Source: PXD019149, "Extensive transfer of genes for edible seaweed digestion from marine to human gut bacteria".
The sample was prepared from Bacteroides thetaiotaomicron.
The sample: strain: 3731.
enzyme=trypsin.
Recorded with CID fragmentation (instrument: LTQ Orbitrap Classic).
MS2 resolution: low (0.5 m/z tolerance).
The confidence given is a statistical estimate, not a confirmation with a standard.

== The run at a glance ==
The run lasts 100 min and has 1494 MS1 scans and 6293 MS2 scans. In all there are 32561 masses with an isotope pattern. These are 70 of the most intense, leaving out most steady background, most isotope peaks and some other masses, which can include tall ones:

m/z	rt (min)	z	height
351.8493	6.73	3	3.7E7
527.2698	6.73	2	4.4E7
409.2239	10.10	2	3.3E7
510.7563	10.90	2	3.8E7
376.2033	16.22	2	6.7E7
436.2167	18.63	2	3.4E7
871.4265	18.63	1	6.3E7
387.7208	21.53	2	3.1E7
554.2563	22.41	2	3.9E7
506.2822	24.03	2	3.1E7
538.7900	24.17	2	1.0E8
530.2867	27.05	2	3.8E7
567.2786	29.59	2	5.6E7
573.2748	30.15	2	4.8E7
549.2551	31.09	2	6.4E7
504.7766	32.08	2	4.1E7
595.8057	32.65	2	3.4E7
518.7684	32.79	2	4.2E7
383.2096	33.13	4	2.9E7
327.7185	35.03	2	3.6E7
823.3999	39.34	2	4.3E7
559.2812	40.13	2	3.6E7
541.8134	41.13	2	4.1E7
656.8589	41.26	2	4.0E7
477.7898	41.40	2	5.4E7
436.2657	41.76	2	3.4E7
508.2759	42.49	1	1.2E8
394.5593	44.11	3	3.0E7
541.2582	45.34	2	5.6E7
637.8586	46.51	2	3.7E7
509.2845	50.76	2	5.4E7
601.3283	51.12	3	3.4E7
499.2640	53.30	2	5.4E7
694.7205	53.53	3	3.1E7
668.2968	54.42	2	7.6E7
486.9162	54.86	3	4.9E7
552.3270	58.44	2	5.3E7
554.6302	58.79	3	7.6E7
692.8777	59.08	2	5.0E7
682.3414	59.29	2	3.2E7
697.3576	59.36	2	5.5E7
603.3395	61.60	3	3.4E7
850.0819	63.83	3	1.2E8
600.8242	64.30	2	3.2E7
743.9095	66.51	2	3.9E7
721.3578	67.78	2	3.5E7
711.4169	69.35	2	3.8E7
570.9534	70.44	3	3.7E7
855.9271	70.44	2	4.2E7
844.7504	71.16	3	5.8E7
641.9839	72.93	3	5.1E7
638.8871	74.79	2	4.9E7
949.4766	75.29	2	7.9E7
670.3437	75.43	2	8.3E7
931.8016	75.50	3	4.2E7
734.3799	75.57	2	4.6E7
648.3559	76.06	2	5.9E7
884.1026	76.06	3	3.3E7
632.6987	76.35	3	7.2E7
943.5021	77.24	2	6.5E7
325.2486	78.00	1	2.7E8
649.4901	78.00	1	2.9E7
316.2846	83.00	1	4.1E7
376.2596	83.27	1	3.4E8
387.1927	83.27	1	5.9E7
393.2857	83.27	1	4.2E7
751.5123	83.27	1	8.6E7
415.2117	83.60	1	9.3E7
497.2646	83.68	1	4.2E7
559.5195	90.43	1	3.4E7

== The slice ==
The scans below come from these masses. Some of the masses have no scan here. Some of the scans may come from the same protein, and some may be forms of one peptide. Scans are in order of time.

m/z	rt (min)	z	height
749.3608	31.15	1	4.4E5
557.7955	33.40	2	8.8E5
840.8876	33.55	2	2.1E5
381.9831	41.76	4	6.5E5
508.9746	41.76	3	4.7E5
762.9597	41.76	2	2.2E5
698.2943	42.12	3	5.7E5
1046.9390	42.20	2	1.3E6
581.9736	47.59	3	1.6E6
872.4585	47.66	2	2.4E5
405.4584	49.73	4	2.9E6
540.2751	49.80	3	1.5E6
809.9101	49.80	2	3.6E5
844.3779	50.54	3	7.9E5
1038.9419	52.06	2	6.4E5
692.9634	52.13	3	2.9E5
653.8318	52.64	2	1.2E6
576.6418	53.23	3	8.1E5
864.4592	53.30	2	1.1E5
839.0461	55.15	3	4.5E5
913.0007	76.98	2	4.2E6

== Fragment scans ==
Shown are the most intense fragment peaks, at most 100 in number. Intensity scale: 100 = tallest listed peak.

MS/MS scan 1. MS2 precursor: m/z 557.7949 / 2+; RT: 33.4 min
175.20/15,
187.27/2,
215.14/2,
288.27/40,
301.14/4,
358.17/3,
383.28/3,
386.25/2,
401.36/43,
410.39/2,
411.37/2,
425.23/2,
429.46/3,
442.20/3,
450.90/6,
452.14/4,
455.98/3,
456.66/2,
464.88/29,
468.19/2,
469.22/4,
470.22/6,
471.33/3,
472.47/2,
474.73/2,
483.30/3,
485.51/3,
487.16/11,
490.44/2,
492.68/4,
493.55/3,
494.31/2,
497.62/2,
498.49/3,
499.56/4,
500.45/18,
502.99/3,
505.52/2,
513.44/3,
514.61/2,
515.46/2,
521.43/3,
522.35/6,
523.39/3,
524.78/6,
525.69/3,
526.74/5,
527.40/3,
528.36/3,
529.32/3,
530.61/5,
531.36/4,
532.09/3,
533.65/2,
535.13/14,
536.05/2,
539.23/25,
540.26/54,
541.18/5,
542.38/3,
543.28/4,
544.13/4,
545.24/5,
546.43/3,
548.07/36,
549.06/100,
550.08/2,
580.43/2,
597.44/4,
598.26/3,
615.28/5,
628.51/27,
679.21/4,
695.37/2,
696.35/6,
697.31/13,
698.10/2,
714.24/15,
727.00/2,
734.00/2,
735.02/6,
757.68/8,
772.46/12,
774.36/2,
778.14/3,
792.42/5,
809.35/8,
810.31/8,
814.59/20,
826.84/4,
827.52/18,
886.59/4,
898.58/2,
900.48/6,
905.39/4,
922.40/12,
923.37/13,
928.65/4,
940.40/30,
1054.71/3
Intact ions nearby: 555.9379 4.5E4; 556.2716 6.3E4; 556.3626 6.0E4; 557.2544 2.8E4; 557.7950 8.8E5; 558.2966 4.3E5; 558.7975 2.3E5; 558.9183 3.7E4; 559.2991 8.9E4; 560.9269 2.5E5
Peptide call: ADNGEQVLIR
Confidence: very strong, 99%
Assignments:
175.20,y(1)+
187.27,b(2)+
288.27,y(2)+
301.14,b(3)+
358.17,b(4)+
401.36,y(3)+
464.88,y(8)++
469.22,b(5)-H2O+
470.22,b(5)-NH3+
487.16,b(5)+
500.45,y(4)+
549.06,precursor-H2O++
615.28,b(6)+
628.51,y(5)+
696.35,b(7)-H2O+
697.31,b(7)-NH3+
714.24,b(7)+
757.68,y(6)+
809.35,b(8)-H2O+
814.59,y(7)+
827.52,b(8)+
922.40,b(9)-H2O+
928.65,y(8)+
940.40,b(9)+

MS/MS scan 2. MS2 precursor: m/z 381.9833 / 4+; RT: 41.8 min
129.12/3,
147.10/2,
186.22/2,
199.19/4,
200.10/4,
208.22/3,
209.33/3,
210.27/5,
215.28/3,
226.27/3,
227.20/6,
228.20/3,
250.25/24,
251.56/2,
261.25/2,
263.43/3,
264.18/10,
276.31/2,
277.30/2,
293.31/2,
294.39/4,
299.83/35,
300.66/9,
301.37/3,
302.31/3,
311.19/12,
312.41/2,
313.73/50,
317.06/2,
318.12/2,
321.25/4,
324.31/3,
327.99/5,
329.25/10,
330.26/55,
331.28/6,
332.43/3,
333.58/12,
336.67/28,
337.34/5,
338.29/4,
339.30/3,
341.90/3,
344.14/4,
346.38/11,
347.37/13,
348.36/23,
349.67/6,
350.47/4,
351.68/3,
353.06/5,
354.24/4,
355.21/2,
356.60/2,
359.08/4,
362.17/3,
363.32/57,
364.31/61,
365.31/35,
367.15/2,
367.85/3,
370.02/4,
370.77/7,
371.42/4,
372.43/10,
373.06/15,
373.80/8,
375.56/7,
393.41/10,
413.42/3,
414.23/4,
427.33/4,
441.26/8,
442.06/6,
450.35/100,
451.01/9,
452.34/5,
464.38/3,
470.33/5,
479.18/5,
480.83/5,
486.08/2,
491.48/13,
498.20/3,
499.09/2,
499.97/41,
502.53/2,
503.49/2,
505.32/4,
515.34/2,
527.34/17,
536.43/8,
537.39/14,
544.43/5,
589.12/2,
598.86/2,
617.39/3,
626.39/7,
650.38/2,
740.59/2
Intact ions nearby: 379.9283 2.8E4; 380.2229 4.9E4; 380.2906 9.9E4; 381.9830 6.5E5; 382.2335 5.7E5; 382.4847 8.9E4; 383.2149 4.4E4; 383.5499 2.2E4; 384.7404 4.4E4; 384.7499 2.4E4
Peptide call: GKDLLVNIAQTKPK
Confidence: very strong, 99%
Assignments:
147.10,y(1)+
186.22,b(2)+
264.18,b(5)++
313.73,b(6)++
333.58,y(9)+++
336.67,y(6)++
372.43,y(3)+
393.41,y(7)++
414.23,b(4)+
450.35,y(8)++
499.97,y(9)++
527.34,b(5)+
626.39,b(6)+

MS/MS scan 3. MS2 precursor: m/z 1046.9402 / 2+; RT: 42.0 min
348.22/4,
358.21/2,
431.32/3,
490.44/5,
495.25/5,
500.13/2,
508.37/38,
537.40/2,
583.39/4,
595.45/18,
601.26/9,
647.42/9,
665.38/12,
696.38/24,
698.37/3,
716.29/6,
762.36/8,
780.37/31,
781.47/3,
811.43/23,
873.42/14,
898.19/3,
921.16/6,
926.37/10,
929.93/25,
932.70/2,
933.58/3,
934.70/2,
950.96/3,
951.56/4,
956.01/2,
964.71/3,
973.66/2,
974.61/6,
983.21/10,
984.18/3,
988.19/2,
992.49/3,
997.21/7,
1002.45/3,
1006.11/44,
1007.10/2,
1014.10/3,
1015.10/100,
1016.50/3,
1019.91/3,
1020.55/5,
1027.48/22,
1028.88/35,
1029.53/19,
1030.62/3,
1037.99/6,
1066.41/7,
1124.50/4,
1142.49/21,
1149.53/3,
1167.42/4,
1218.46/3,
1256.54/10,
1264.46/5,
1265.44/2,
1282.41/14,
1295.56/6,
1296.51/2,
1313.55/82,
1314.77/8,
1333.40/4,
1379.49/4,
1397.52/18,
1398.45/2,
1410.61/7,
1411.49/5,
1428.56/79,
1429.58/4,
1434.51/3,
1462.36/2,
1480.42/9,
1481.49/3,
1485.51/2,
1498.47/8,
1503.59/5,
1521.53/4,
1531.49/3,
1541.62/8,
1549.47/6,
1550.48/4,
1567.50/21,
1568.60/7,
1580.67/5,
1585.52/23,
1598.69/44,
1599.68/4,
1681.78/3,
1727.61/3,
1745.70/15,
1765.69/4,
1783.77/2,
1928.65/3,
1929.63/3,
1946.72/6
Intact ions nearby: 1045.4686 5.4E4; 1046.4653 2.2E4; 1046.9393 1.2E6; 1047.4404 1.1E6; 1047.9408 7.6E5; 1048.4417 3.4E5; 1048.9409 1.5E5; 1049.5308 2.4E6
Peptide call: M[Oxidation]SLM[Oxidation]GLDGNDTDDTSPTYK
Confidence: very strong, 98%
Assignments:
348.22,b(3)+
495.25,b(4)+
508.37,y(4)+
595.45,y(5)+
647.42,b(6)-H2O+
665.38,b(6)+
696.38,y(6)+
762.36,b(7)-H2O+
780.37,b(7)+
781.47,b(7)+ iso1
811.43,y(7)+
873.42,y(16)++
926.37,y(8)+
929.93,y(17)++
1027.48,y(9)+
1037.99,precursor-H2O++
1066.41,b(10)+
1124.50,y(10)-H2O+
1142.49,y(10)+
1149.53,b(11)-H2O+
1167.42,b(11)+
1256.54,y(11)+
1264.46,b(12)-H2O+
1282.41,b(12)+
1295.56,y(12)-H2O+
1313.55,y(12)+
1379.49,b(13)-H2O+
1397.52,b(13)+
1398.45,b(13)+ iso1
1410.61,y(13)-H2O+
1428.56,y(13)+
1429.58,y(13)+ iso1
1480.42,b(14)-H2O+
1498.47,b(14)+
1541.62,y(14)+
1567.50,b(15)-H2O+
1580.67,y(15)-H2O+
1585.52,b(15)+
1598.69,y(15)+
1599.68,y(15)+ iso1
1745.70,y(16)+
1765.69,b(17)-H2O+
1783.77,b(17)+
1946.72,b(18)+

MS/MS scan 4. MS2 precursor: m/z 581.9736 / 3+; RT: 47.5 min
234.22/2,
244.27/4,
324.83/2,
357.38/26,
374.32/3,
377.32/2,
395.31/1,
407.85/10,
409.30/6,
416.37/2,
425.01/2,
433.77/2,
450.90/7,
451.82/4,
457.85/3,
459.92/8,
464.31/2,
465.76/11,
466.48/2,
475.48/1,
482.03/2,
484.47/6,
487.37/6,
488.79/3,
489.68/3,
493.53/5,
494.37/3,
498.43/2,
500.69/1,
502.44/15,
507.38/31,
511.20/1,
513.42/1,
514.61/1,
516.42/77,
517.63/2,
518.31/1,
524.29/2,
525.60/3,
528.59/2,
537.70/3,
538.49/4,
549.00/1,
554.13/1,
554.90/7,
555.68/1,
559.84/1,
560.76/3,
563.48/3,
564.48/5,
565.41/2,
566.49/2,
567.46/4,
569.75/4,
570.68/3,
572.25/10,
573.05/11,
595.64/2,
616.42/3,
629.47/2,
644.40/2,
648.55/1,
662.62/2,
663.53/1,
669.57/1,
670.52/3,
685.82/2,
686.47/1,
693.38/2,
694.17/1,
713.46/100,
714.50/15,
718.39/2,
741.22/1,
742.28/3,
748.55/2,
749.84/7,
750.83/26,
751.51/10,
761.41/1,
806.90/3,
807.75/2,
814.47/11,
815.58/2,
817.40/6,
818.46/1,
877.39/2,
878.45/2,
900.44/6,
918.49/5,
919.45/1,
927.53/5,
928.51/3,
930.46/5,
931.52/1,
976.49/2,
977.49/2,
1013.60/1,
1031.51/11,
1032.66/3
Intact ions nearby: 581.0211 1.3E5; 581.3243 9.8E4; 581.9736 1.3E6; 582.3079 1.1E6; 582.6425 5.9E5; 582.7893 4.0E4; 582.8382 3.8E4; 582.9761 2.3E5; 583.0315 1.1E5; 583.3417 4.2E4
Peptide call: VGREDLM[Oxidation]ITPELQAR
Confidence: very strong, 99%
Assignments:
357.38,y(6)++
374.32,y(3)+
407.85,y(7)++
409.30,b(7)++
465.76,b(8)++
487.37,y(4)+
507.38,b(9)-H2O++
516.42,b(9)++
616.42,y(5)+
629.47,b(11)++
670.52,b(6)+
685.82,b(12)++
713.46,y(6)+
714.50,y(6)+ iso1
814.47,y(7)+
815.58,y(7)+ iso1
817.40,b(7)+
818.46,b(7)+ iso1
927.53,y(8)+
928.51,y(8)+ iso1
930.46,b(8)+
931.52,b(8)+ iso1
1031.51,b(9)+
1032.66,b(9)+ iso1

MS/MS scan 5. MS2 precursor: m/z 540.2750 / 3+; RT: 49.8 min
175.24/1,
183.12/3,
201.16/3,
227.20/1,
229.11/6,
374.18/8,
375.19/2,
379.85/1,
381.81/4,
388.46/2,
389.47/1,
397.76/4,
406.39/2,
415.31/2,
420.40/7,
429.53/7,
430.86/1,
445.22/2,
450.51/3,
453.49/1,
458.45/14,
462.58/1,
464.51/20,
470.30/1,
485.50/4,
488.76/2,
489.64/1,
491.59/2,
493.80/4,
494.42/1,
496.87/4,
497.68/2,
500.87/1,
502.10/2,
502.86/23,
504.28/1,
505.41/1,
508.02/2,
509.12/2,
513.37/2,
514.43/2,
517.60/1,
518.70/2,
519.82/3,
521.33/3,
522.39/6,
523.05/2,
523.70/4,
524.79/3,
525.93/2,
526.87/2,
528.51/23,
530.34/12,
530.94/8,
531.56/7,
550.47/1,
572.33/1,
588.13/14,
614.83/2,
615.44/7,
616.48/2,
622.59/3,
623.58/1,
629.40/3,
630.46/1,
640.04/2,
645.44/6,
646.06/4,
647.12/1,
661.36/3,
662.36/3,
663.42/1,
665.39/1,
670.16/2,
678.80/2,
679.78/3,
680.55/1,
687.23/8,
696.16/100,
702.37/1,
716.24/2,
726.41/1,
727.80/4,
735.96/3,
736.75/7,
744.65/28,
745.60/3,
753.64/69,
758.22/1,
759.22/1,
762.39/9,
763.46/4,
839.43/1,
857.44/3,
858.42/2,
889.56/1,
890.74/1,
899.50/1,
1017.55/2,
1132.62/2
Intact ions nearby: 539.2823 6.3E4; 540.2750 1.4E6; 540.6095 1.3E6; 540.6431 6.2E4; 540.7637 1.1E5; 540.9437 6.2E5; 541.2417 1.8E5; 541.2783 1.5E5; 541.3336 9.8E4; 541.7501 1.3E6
Peptide call: IDTDKFHFIKPEE
Confidence: very strong, 99%
Assignments:
201.16,a(2)+
229.11,b(2)+
374.18,y(3)+
375.19,y(3)+ iso1
381.81,y(6)++
450.51,y(7)++
458.45,y(11)-H2O+++
464.51,y(11)+++
502.86,b(8)++ or y(12)+++
523.70,y(8)++
588.13,y(9)++
615.44,y(5)+
616.48,y(5)+ iso1
645.44,y(10)++
696.16,y(11)++
744.65,y(12)-H2O++
753.64,y(12)++
762.39,y(6)+
763.46,y(6)+ iso1
857.44,b(7)+
858.42,b(7)+ iso1

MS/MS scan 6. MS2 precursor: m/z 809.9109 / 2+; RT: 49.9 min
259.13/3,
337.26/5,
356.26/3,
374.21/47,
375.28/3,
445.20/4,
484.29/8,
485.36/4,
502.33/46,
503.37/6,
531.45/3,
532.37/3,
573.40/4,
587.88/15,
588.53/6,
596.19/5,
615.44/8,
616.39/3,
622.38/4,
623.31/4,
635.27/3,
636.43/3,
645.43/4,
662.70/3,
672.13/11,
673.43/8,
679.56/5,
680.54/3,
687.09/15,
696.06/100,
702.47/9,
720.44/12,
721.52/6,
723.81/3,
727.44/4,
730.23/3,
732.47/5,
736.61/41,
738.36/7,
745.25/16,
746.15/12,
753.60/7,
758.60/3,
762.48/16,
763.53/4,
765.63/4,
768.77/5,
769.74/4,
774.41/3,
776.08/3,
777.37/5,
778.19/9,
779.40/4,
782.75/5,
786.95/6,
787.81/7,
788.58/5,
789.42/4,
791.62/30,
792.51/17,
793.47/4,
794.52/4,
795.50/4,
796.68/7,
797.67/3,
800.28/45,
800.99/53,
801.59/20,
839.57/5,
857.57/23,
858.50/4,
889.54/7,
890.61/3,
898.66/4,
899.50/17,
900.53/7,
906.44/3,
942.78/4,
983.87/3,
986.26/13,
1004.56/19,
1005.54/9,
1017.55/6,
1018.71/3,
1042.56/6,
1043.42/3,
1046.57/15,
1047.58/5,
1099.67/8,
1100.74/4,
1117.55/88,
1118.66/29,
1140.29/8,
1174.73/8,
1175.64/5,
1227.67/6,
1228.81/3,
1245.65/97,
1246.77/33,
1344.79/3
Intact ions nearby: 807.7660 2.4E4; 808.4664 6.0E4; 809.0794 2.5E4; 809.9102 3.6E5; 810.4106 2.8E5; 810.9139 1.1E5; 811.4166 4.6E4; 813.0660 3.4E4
Same neutral mass as scan 5, in a different charge state and at about the same time. Recurring here: scan 5's b(7)+, y(3)+, y(5)+, y(6)+, y(9)++, y(10)++ and y(11)++.
Peptide call: IDTDKFHFIKPEE
Confidence: very strong, 99%
Assignments:
259.13,y(2)-H2O+
356.26,y(3)-H2O+
374.21,y(3)+
375.28,y(3)+ iso1
445.20,b(4)+
484.29,y(4)-H2O+
502.33,y(4)+
503.37,y(4)+ iso1
573.40,b(5)+
587.88,y(9)++
615.44,y(5)+
616.39,y(5)+ iso1
645.43,y(10)++
672.13,b(11)++
687.09,y(11)-H2O++
696.06,y(11)++
702.47,b(6)-H2O+
720.44,b(6)+
721.52,b(6)+ iso1
736.61,b(12)++
762.48,y(6)+
763.53,y(6)+ iso1
800.99,precursor-H2O++
857.57,b(7)+
858.50,b(7)+ iso1
899.50,y(7)+
900.53,y(7)+ iso1
1004.56,b(8)+
1005.54,b(8)+ iso1
1046.57,y(8)+
1047.58,y(8)+ iso1
1099.67,b(9)-H2O+
1117.55,b(9)+
1118.66,b(9)+ iso1
1174.73,y(9)+
1175.64,y(9)+ iso1
1227.67,b(10)-H2O+
1245.65,b(10)+
1246.77,b(10)+ iso1

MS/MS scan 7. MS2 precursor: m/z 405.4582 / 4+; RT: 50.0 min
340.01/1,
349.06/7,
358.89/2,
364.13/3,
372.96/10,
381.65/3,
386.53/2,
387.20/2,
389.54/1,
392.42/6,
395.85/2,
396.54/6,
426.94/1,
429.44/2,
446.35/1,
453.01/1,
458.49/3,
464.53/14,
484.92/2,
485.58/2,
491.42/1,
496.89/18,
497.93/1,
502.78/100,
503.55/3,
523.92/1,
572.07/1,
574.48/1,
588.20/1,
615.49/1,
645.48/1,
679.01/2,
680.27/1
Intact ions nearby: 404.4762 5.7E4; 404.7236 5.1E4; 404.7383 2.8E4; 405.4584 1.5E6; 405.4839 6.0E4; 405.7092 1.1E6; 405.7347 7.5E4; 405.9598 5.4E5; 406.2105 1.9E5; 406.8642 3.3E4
Peptide call: IDTDKFHFIKPEE
Confidence: very strong, 99%
Assignments:
372.96,y(6)-H2O++
381.65,y(6)++
392.42,y(9)+++
429.44,b(7)++
464.53,y(11)+++
502.78,b(8)++ or y(12)+++

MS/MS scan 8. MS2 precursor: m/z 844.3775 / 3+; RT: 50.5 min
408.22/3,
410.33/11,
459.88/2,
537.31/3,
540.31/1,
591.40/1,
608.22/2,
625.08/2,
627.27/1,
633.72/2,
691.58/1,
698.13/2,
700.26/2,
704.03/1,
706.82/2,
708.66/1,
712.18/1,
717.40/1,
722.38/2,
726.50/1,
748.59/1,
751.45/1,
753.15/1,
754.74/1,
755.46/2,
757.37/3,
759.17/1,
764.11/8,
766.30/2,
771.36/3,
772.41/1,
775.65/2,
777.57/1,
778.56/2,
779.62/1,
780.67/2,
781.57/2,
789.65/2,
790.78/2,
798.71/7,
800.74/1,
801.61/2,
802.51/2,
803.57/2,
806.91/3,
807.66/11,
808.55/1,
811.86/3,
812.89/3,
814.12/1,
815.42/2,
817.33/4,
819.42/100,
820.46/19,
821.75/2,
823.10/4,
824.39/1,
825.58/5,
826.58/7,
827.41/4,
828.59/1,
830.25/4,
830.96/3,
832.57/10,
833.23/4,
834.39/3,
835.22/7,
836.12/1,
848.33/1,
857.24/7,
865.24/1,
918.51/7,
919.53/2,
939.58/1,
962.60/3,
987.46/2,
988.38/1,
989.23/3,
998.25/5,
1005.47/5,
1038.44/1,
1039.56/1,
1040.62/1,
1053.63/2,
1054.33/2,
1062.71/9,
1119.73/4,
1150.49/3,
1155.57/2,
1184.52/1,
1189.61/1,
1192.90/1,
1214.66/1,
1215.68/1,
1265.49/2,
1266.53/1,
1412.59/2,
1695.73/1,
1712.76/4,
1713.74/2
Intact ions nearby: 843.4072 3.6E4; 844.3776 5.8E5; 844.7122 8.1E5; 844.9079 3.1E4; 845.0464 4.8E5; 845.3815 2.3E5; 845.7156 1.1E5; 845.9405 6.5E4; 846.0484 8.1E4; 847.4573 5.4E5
Peptide call: ATAYHNLSEYDFNSVPNAENM[Oxidation]K
Confidence: very strong, 99%
Assignments:
408.22,y(3)+
410.33,y(7)++
537.31,y(4)+
608.22,y(5)+
706.82,b(12)++
771.36,b(7)+
772.41,b(7)+ iso1
807.66,b(14)++
819.42,y(7)+
820.46,y(7)+ iso1
918.51,y(8)+
919.53,y(8)+ iso1
962.60,b(17)++
1005.47,y(9)+
1062.71,b(19)++
1150.49,b(10)+
1265.49,b(11)+
1412.59,b(12)+
1712.76,b(15)+
1713.74,b(15)+ iso1

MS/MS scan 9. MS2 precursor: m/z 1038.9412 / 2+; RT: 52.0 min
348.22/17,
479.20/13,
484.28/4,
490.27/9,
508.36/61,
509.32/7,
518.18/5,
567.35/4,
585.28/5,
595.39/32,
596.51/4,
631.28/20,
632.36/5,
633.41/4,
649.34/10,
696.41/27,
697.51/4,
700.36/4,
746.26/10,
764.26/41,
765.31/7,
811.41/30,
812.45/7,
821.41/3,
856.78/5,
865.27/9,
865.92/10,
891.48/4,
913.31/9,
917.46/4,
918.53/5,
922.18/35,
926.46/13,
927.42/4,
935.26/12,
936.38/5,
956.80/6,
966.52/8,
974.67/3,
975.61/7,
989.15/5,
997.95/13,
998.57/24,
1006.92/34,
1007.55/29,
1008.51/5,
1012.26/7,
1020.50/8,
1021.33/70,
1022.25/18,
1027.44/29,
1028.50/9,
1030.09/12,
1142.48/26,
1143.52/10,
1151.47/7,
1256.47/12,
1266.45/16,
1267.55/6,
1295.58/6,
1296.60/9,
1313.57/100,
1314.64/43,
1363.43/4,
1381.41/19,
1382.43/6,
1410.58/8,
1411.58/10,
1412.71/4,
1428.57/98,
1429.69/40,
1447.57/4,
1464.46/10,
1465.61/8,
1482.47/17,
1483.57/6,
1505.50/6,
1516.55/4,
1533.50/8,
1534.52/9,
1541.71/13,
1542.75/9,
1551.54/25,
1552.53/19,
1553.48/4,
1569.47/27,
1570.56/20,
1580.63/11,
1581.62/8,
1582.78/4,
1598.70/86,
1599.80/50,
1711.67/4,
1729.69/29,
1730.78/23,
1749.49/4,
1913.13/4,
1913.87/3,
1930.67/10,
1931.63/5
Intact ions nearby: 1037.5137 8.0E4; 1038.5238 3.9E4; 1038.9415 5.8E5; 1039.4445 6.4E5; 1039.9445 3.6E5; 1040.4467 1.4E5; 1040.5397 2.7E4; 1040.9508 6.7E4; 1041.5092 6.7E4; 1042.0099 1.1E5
Compared with scan 3, the neutral mass is about 16.00 Da lighter. Recurring here: that scan's y(8)+, y(9)+, y(10)+, y(11)+, y(12)+, y(13)+, y(14)+ and y(15)+. Shifted by that mass: that scan's b(4)+ to 479.20, b(6)+ to 649.34, b(7)+ to 764.26, b(11)+ to 1151.47, b(12)+ to 1266.45.
Peptide call: M[Oxidation]SLMGLDGNDTDDTSPTYK
Confidence: very strong, 99%
Assignments:
348.22,b(3)+
479.20,b(4)+
490.27,y(4)-H2O+
508.36,y(4)+
509.32,y(4)+ iso1
518.18,b(5)-H2O+
595.39,y(5)+
596.51,y(5)+ iso1
631.28,b(6)-H2O+
632.36,b(6)-H2O+ iso1
649.34,b(6)+
696.41,y(6)+
697.51,y(6)+ iso1
746.26,b(7)-H2O+
764.26,b(7)+
765.31,b(7)+ iso1
811.41,y(7)+
812.45,y(7)+ iso1
821.41,b(8)+
865.27,y(16)++
917.46,b(9)-H2O+
922.18,y(17)++
926.46,y(8)+
927.42,y(8)+ iso1
935.26,b(9)+
936.38,b(9)+ iso1
1027.44,y(9)+
1028.50,y(9)+ iso1
1030.09,precursor-H2O++
1142.48,y(10)+
1143.52,y(10)+ iso1
1151.47,b(11)+
1256.47,y(11)+
1266.45,b(12)+
1267.55,b(12)+ iso1
1295.58,y(12)-H2O+
1296.60,y(12)-NH3+
1313.57,y(12)+
1314.64,y(12)+ iso1
1363.43,b(13)-H2O+
1381.41,b(13)+
1382.43,b(13)+ iso1
1410.58,y(13)-H2O+
1411.58,y(13)-NH3+
1412.71,y(13)-NH3+ iso1
1428.57,y(13)+
1429.69,y(13)+ iso1
1482.47,b(14)+
1483.57,b(14)+ iso1
1541.71,y(14)+
1542.75,y(14)+ iso1
1551.54,b(15)-H2O+
1569.47,b(15)+
1570.56,b(15)+ iso1
1580.63,y(15)-H2O+
1598.70,y(15)+
1599.80,y(15)+ iso1
1711.67,y(16)-H2O+
1729.69,y(16)+
1730.78,y(16)+ iso1
1913.87,b(18)-NH3+
1930.67,b(18)+
1931.63,b(18)+ iso1

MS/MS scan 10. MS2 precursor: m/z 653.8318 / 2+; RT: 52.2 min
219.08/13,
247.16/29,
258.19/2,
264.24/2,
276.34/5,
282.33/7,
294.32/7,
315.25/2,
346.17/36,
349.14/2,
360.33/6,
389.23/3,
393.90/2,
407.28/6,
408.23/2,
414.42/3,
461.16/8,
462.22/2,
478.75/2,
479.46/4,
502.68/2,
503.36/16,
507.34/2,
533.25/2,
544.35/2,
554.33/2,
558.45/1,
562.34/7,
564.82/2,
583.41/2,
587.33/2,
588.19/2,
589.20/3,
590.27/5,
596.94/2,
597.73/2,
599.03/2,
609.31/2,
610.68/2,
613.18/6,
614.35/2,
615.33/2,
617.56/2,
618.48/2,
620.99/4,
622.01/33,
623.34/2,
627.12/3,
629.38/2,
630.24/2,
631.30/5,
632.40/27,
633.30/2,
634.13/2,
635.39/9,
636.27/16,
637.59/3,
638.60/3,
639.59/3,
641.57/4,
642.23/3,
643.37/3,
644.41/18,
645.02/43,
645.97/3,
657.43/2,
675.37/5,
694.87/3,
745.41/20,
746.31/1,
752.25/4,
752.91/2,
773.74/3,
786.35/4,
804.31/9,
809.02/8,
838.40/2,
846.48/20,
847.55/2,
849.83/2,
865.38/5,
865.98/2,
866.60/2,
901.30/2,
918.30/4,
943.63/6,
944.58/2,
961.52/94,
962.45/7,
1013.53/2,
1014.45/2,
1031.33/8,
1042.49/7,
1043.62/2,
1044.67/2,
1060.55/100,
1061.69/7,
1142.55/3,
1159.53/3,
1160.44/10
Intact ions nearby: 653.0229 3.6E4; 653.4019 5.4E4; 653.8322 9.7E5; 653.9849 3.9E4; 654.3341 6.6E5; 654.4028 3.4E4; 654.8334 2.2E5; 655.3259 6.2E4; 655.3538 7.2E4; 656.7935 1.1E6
Peptide call: M[Oxidation]VVDTLENLEK
Confidence: very strong, 99%
Assignments:
219.08,a(2)+
247.16,b(2)+
258.19,y(2)-H2O+
346.17,b(3)+
389.23,y(3)+
461.16,b(4)+
462.22,b(4)+ iso1
503.36,y(4)+
544.35,b(5)-H2O+
562.34,b(5)+
632.40,y(5)+
633.30,y(5)+ iso1
645.02,precursor-H2O++
675.37,b(6)+
745.41,y(6)+
746.31,y(6)+ iso1
786.35,b(7)-H2O+
804.31,b(7)+
846.48,y(7)+
847.55,y(7)+ iso1
961.52,y(8)+
962.45,y(8)+ iso1
1014.45,b(9)-NH3+
1031.33,b(9)+
1042.49,y(9)-H2O+
1060.55,y(9)+
1061.69,y(9)+ iso1
1159.53,y(10)+
1160.44,b(10)+

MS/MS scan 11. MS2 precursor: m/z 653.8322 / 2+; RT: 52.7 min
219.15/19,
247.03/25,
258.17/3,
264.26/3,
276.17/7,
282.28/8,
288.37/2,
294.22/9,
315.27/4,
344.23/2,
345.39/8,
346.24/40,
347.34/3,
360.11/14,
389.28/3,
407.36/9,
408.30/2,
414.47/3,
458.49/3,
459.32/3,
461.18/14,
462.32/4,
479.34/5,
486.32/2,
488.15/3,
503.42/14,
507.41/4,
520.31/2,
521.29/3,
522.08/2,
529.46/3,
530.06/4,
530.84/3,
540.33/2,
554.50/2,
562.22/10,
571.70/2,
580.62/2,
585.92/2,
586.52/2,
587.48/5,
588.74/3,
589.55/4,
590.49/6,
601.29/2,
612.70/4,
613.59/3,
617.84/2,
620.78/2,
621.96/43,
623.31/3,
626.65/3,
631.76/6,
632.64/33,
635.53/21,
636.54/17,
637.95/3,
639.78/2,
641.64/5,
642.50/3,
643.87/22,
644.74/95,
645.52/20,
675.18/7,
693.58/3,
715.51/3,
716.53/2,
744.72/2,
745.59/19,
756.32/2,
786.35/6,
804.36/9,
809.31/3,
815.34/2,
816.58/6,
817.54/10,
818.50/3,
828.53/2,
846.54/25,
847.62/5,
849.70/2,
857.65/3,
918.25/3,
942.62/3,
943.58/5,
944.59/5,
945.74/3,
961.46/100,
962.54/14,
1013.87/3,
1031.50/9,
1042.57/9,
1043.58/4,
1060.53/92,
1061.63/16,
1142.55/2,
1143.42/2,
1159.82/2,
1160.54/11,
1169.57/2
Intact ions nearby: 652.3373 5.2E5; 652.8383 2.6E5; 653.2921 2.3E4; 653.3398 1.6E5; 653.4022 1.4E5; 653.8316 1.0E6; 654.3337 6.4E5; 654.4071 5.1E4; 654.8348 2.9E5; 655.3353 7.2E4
Same precursor as scan 10. Recurring here: that scan's b(9)+, b(10)+, y(3)+, y(4)+, y(6)+, y(7)+, y(8)+ and y(9)+.
Peptide call: M[Oxidation]VVDTLENLEK
Confidence: very strong, 99%
Assignments:
219.15,a(2)+
247.03,b(2)+
258.17,y(2)-H2O+
276.17,y(2)+
346.24,b(3)+
389.28,y(3)+
461.18,b(4)+
462.32,b(4)+ iso1
503.42,y(4)+
562.22,b(5)+
644.74,precursor-H2O++
745.59,y(6)+
786.35,b(7)-H2O+
804.36,b(7)+
828.53,y(7)-H2O+
846.54,y(7)+
847.62,y(7)+ iso1
961.46,y(8)+
962.54,y(8)+ iso1
1031.50,b(9)+
1042.57,y(9)-H2O+
1060.53,y(9)+
1061.63,y(9)+ iso1
1160.54,b(10)+

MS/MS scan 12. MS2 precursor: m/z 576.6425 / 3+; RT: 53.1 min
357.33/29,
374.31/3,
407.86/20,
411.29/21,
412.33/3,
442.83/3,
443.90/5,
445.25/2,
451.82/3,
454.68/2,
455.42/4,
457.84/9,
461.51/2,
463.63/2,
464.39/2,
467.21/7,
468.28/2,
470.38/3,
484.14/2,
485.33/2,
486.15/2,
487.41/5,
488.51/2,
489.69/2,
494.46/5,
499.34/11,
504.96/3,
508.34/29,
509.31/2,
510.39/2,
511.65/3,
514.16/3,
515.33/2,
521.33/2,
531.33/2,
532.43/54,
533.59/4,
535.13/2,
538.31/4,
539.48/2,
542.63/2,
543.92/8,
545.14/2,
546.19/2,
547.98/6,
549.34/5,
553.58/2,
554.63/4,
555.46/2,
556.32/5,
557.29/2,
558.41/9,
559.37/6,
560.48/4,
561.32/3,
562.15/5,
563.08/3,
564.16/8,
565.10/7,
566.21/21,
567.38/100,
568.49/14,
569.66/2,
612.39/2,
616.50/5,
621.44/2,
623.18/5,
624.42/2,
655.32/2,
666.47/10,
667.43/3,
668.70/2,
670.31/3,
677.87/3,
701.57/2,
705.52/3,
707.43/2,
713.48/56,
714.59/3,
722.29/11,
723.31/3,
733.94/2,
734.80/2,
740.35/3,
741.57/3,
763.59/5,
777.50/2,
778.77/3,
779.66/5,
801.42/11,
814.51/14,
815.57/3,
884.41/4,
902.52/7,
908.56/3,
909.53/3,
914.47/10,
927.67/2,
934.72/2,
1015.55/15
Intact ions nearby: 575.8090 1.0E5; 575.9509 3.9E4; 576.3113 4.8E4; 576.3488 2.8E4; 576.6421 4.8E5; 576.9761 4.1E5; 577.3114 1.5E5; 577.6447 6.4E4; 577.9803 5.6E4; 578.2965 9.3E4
Against scan 4, the neutral mass is about 15.99 Da lighter. Shared peaks include that scan's b(6)+, y(3)+, y(4)+, y(6)+, y(7)+ and y(7)++. Moved by the same mass, divided by the ion's charge: scan 4's b(7)+ to 801.42, b(8)+ to 914.47, b(8)++ to 457.84, b(9)+ to 1015.55, b(9)++ to 508.34.
Peptide call: VGREDLMITPELQAR
Confidence: very strong, 99%
Assignments:
374.31,y(3)+
407.86,y(7)++
457.84,b(8)++
487.41,y(4)+
488.51,y(4)+ iso1
499.34,b(9)-H2O++
508.34,b(9)++
670.31,b(6)+
713.48,y(6)+
714.59,y(6)+ iso1
801.42,b(7)+
814.51,y(7)+
815.57,y(7)+ iso1
914.47,b(8)+
1015.55,b(9)+

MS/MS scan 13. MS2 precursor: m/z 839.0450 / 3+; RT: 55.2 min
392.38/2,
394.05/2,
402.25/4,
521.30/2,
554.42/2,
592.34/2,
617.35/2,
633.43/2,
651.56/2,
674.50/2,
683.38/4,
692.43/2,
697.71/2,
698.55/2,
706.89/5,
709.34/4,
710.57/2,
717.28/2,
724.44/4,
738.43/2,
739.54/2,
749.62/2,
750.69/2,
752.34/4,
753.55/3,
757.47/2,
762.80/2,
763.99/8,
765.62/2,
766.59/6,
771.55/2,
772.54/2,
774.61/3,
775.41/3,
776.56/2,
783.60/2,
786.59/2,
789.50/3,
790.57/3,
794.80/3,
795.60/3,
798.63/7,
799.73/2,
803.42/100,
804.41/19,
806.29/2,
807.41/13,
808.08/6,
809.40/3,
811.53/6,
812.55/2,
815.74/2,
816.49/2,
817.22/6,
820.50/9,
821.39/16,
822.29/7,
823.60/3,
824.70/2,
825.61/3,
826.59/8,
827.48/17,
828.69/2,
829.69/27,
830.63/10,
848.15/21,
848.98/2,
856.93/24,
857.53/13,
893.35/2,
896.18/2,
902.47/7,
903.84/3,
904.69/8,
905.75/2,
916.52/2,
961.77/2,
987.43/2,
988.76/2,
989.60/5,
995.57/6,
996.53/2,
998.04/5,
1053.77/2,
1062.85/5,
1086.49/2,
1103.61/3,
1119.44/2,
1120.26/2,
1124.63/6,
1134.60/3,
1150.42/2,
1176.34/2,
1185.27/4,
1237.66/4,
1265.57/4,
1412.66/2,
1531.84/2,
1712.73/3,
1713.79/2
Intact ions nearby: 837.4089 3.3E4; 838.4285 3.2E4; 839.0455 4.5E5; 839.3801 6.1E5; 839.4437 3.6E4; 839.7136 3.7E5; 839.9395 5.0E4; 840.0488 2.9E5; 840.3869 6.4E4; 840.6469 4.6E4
Against scan 8, the neutral mass is about 16.00 Da lighter. The peaks in common include that scan's b(7)+, b(10)+, b(11)+, b(12)+, b(12)++, b(14)++ and b(15)+. Moved by the same mass: that scan's y(5)+ to 592.34, y(7)+ to 803.42, y(8)+ to 902.47, y(9)+ to 989.60.
Peptide call: ATAYHNLSEYDFNSVPNAENMK
Confidence: very strong, 99%
Assignments:
592.34,y(5)+
633.43,b(11)++
683.38,y(12)++
706.89,b(12)++
763.99,b(13)++
771.55,b(7)+
803.42,y(7)+
804.41,y(7)+ iso1
807.41,b(14)++
820.50,y(14)-H2O++
829.69,y(14)++
848.15,b(15)-H2O++
856.93,b(15)++
902.47,y(8)+
987.43,b(9)+
989.60,y(9)+
998.04,b(18)++
1103.61,y(10)+
1150.42,b(10)+
1185.27,b(21)++
1265.57,b(11)+
1412.66,b(12)+
1712.73,b(15)+
1713.79,b(15)+ iso1

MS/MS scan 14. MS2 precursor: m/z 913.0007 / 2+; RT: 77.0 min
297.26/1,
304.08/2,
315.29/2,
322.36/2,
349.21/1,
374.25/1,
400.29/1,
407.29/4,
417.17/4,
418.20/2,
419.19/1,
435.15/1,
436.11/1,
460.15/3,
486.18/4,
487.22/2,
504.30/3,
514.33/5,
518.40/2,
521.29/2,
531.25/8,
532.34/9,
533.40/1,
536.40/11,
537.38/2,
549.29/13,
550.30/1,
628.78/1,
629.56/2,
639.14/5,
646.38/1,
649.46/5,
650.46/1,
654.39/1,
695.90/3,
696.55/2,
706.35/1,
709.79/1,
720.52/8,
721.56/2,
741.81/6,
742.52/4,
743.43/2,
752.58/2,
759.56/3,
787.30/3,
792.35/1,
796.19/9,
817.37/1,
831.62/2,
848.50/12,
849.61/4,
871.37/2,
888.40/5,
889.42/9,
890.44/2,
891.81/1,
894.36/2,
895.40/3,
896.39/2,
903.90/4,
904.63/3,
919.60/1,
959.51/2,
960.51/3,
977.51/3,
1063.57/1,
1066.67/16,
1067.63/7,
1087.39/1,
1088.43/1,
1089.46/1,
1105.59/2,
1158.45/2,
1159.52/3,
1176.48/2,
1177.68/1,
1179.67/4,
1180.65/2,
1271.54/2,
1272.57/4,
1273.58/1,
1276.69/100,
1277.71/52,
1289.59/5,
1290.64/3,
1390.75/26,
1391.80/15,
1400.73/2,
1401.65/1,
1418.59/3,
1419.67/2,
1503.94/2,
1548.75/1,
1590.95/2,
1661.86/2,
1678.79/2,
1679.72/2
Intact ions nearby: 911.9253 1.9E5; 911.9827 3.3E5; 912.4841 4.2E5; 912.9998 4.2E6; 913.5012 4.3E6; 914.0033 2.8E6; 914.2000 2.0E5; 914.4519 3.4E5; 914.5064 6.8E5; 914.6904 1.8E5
Peptide call: YASLNPLFAQAIEFLK
Confidence: very strong, 99%
Assignments:
304.08,b(3)-H2O+
417.17,b(4)-H2O+
518.40,y(4)-H2O+
531.25,b(5)-H2O+
532.34,b(5)-NH3+
533.40,b(5)-NH3+ iso1
536.40,y(4)+
537.38,y(4)+ iso1
549.29,b(5)+
550.30,b(5)+ iso1
639.14,y(11)++
649.46,y(5)+
650.46,y(5)+ iso1
695.90,y(12)++
720.52,y(6)+
721.56,y(6)+ iso1
742.52,b(7)-NH3+
743.43,b(7)-NH3+ iso1
759.56,b(7)+
796.19,y(14)++
848.50,y(7)+
849.61,y(7)+ iso1
888.40,b(8)-H2O+
889.42,b(8)-NH3+
890.44,b(8)-NH3+ iso1
959.51,b(9)-H2O+
960.51,b(9)-NH3+
977.51,b(9)+
1066.67,y(9)+
1067.63,y(9)+ iso1
1105.59,b(10)+
1159.52,b(11)-NH3+
1176.48,b(11)+
1177.68,b(11)+ iso1
1179.67,y(10)+
1180.65,y(10)+ iso1
1272.57,b(12)-NH3+
1273.58,b(12)-NH3+ iso1
1276.69,y(11)+
1277.71,y(11)+ iso1
1289.59,b(12)+
1290.64,b(12)+ iso1
1390.75,y(12)+
1391.80,y(12)+ iso1
1418.59,b(13)+
1419.67,b(13)+ iso1
1678.79,b(15)+
1679.72,b(15)+ iso1

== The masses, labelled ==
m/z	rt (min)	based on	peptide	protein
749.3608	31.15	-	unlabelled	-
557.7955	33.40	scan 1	ADNGEQVLIR	Antitoxin (A0A174WRP9)
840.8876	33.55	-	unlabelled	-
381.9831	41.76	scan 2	GKDLLVNIAQTKPK	tabA
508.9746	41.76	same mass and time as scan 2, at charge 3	GKDLLVNIAQTKPK	tabA
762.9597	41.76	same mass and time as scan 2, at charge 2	GKDLLVNIAQTKPK	tabA
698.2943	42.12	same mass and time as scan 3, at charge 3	M[Oxidation]SLM[Oxidation]GLDGNDTDDTSPTYK	yocK
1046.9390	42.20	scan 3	M[Oxidation]SLM[Oxidation]GLDGNDTDDTSPTYK	yocK
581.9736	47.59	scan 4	VGREDLM[Oxidation]ITPELQAR	Antitoxin (A0A174WRP9)
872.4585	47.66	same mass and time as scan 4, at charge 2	VGREDLM[Oxidation]ITPELQAR	Antitoxin (A0A174WRP9)
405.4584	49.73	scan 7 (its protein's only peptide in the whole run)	IDTDKFHFIKPEE	Uncharacterized protein (A0A139L124) (rests on one peptide)
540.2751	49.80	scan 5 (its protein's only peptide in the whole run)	IDTDKFHFIKPEE	Uncharacterized protein (A0A139L124) (rests on one peptide)
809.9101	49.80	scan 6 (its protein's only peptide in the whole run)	IDTDKFHFIKPEE	Uncharacterized protein (A0A139L124) (rests on one peptide)
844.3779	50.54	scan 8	ATAYHNLSEYDFNSVPNAENM[Oxidation]K	ribH
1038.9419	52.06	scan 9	M[Oxidation]SLMGLDGNDTDDTSPTYK	yocK
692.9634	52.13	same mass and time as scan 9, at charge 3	M[Oxidation]SLMGLDGNDTDDTSPTYK	yocK
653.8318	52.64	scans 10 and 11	M[Oxidation]VVDTLENLEK	tabA
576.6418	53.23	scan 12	VGREDLMITPELQAR	Antitoxin (A0A174WRP9)
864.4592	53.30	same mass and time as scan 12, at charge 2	VGREDLMITPELQAR	Antitoxin (A0A174WRP9)
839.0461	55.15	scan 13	ATAYHNLSEYDFNSVPNAENMK	ribH
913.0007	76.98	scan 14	YASLNPLFAQAIEFLK	tabA

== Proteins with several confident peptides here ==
- Scans 1, 4 and 12: 2 peptides of Antitoxin (BatF92_48010, A0A174WRP9). These scans cover residues 20-29 and 40-54 of its 83 residues.
- Scans 2, 10, 11 and 14: 3 peptides of Beta-D-galactosidase (tabA, A0A174R2Q3). These scans cover residues 1-27 and 43-56 of its 148 residues.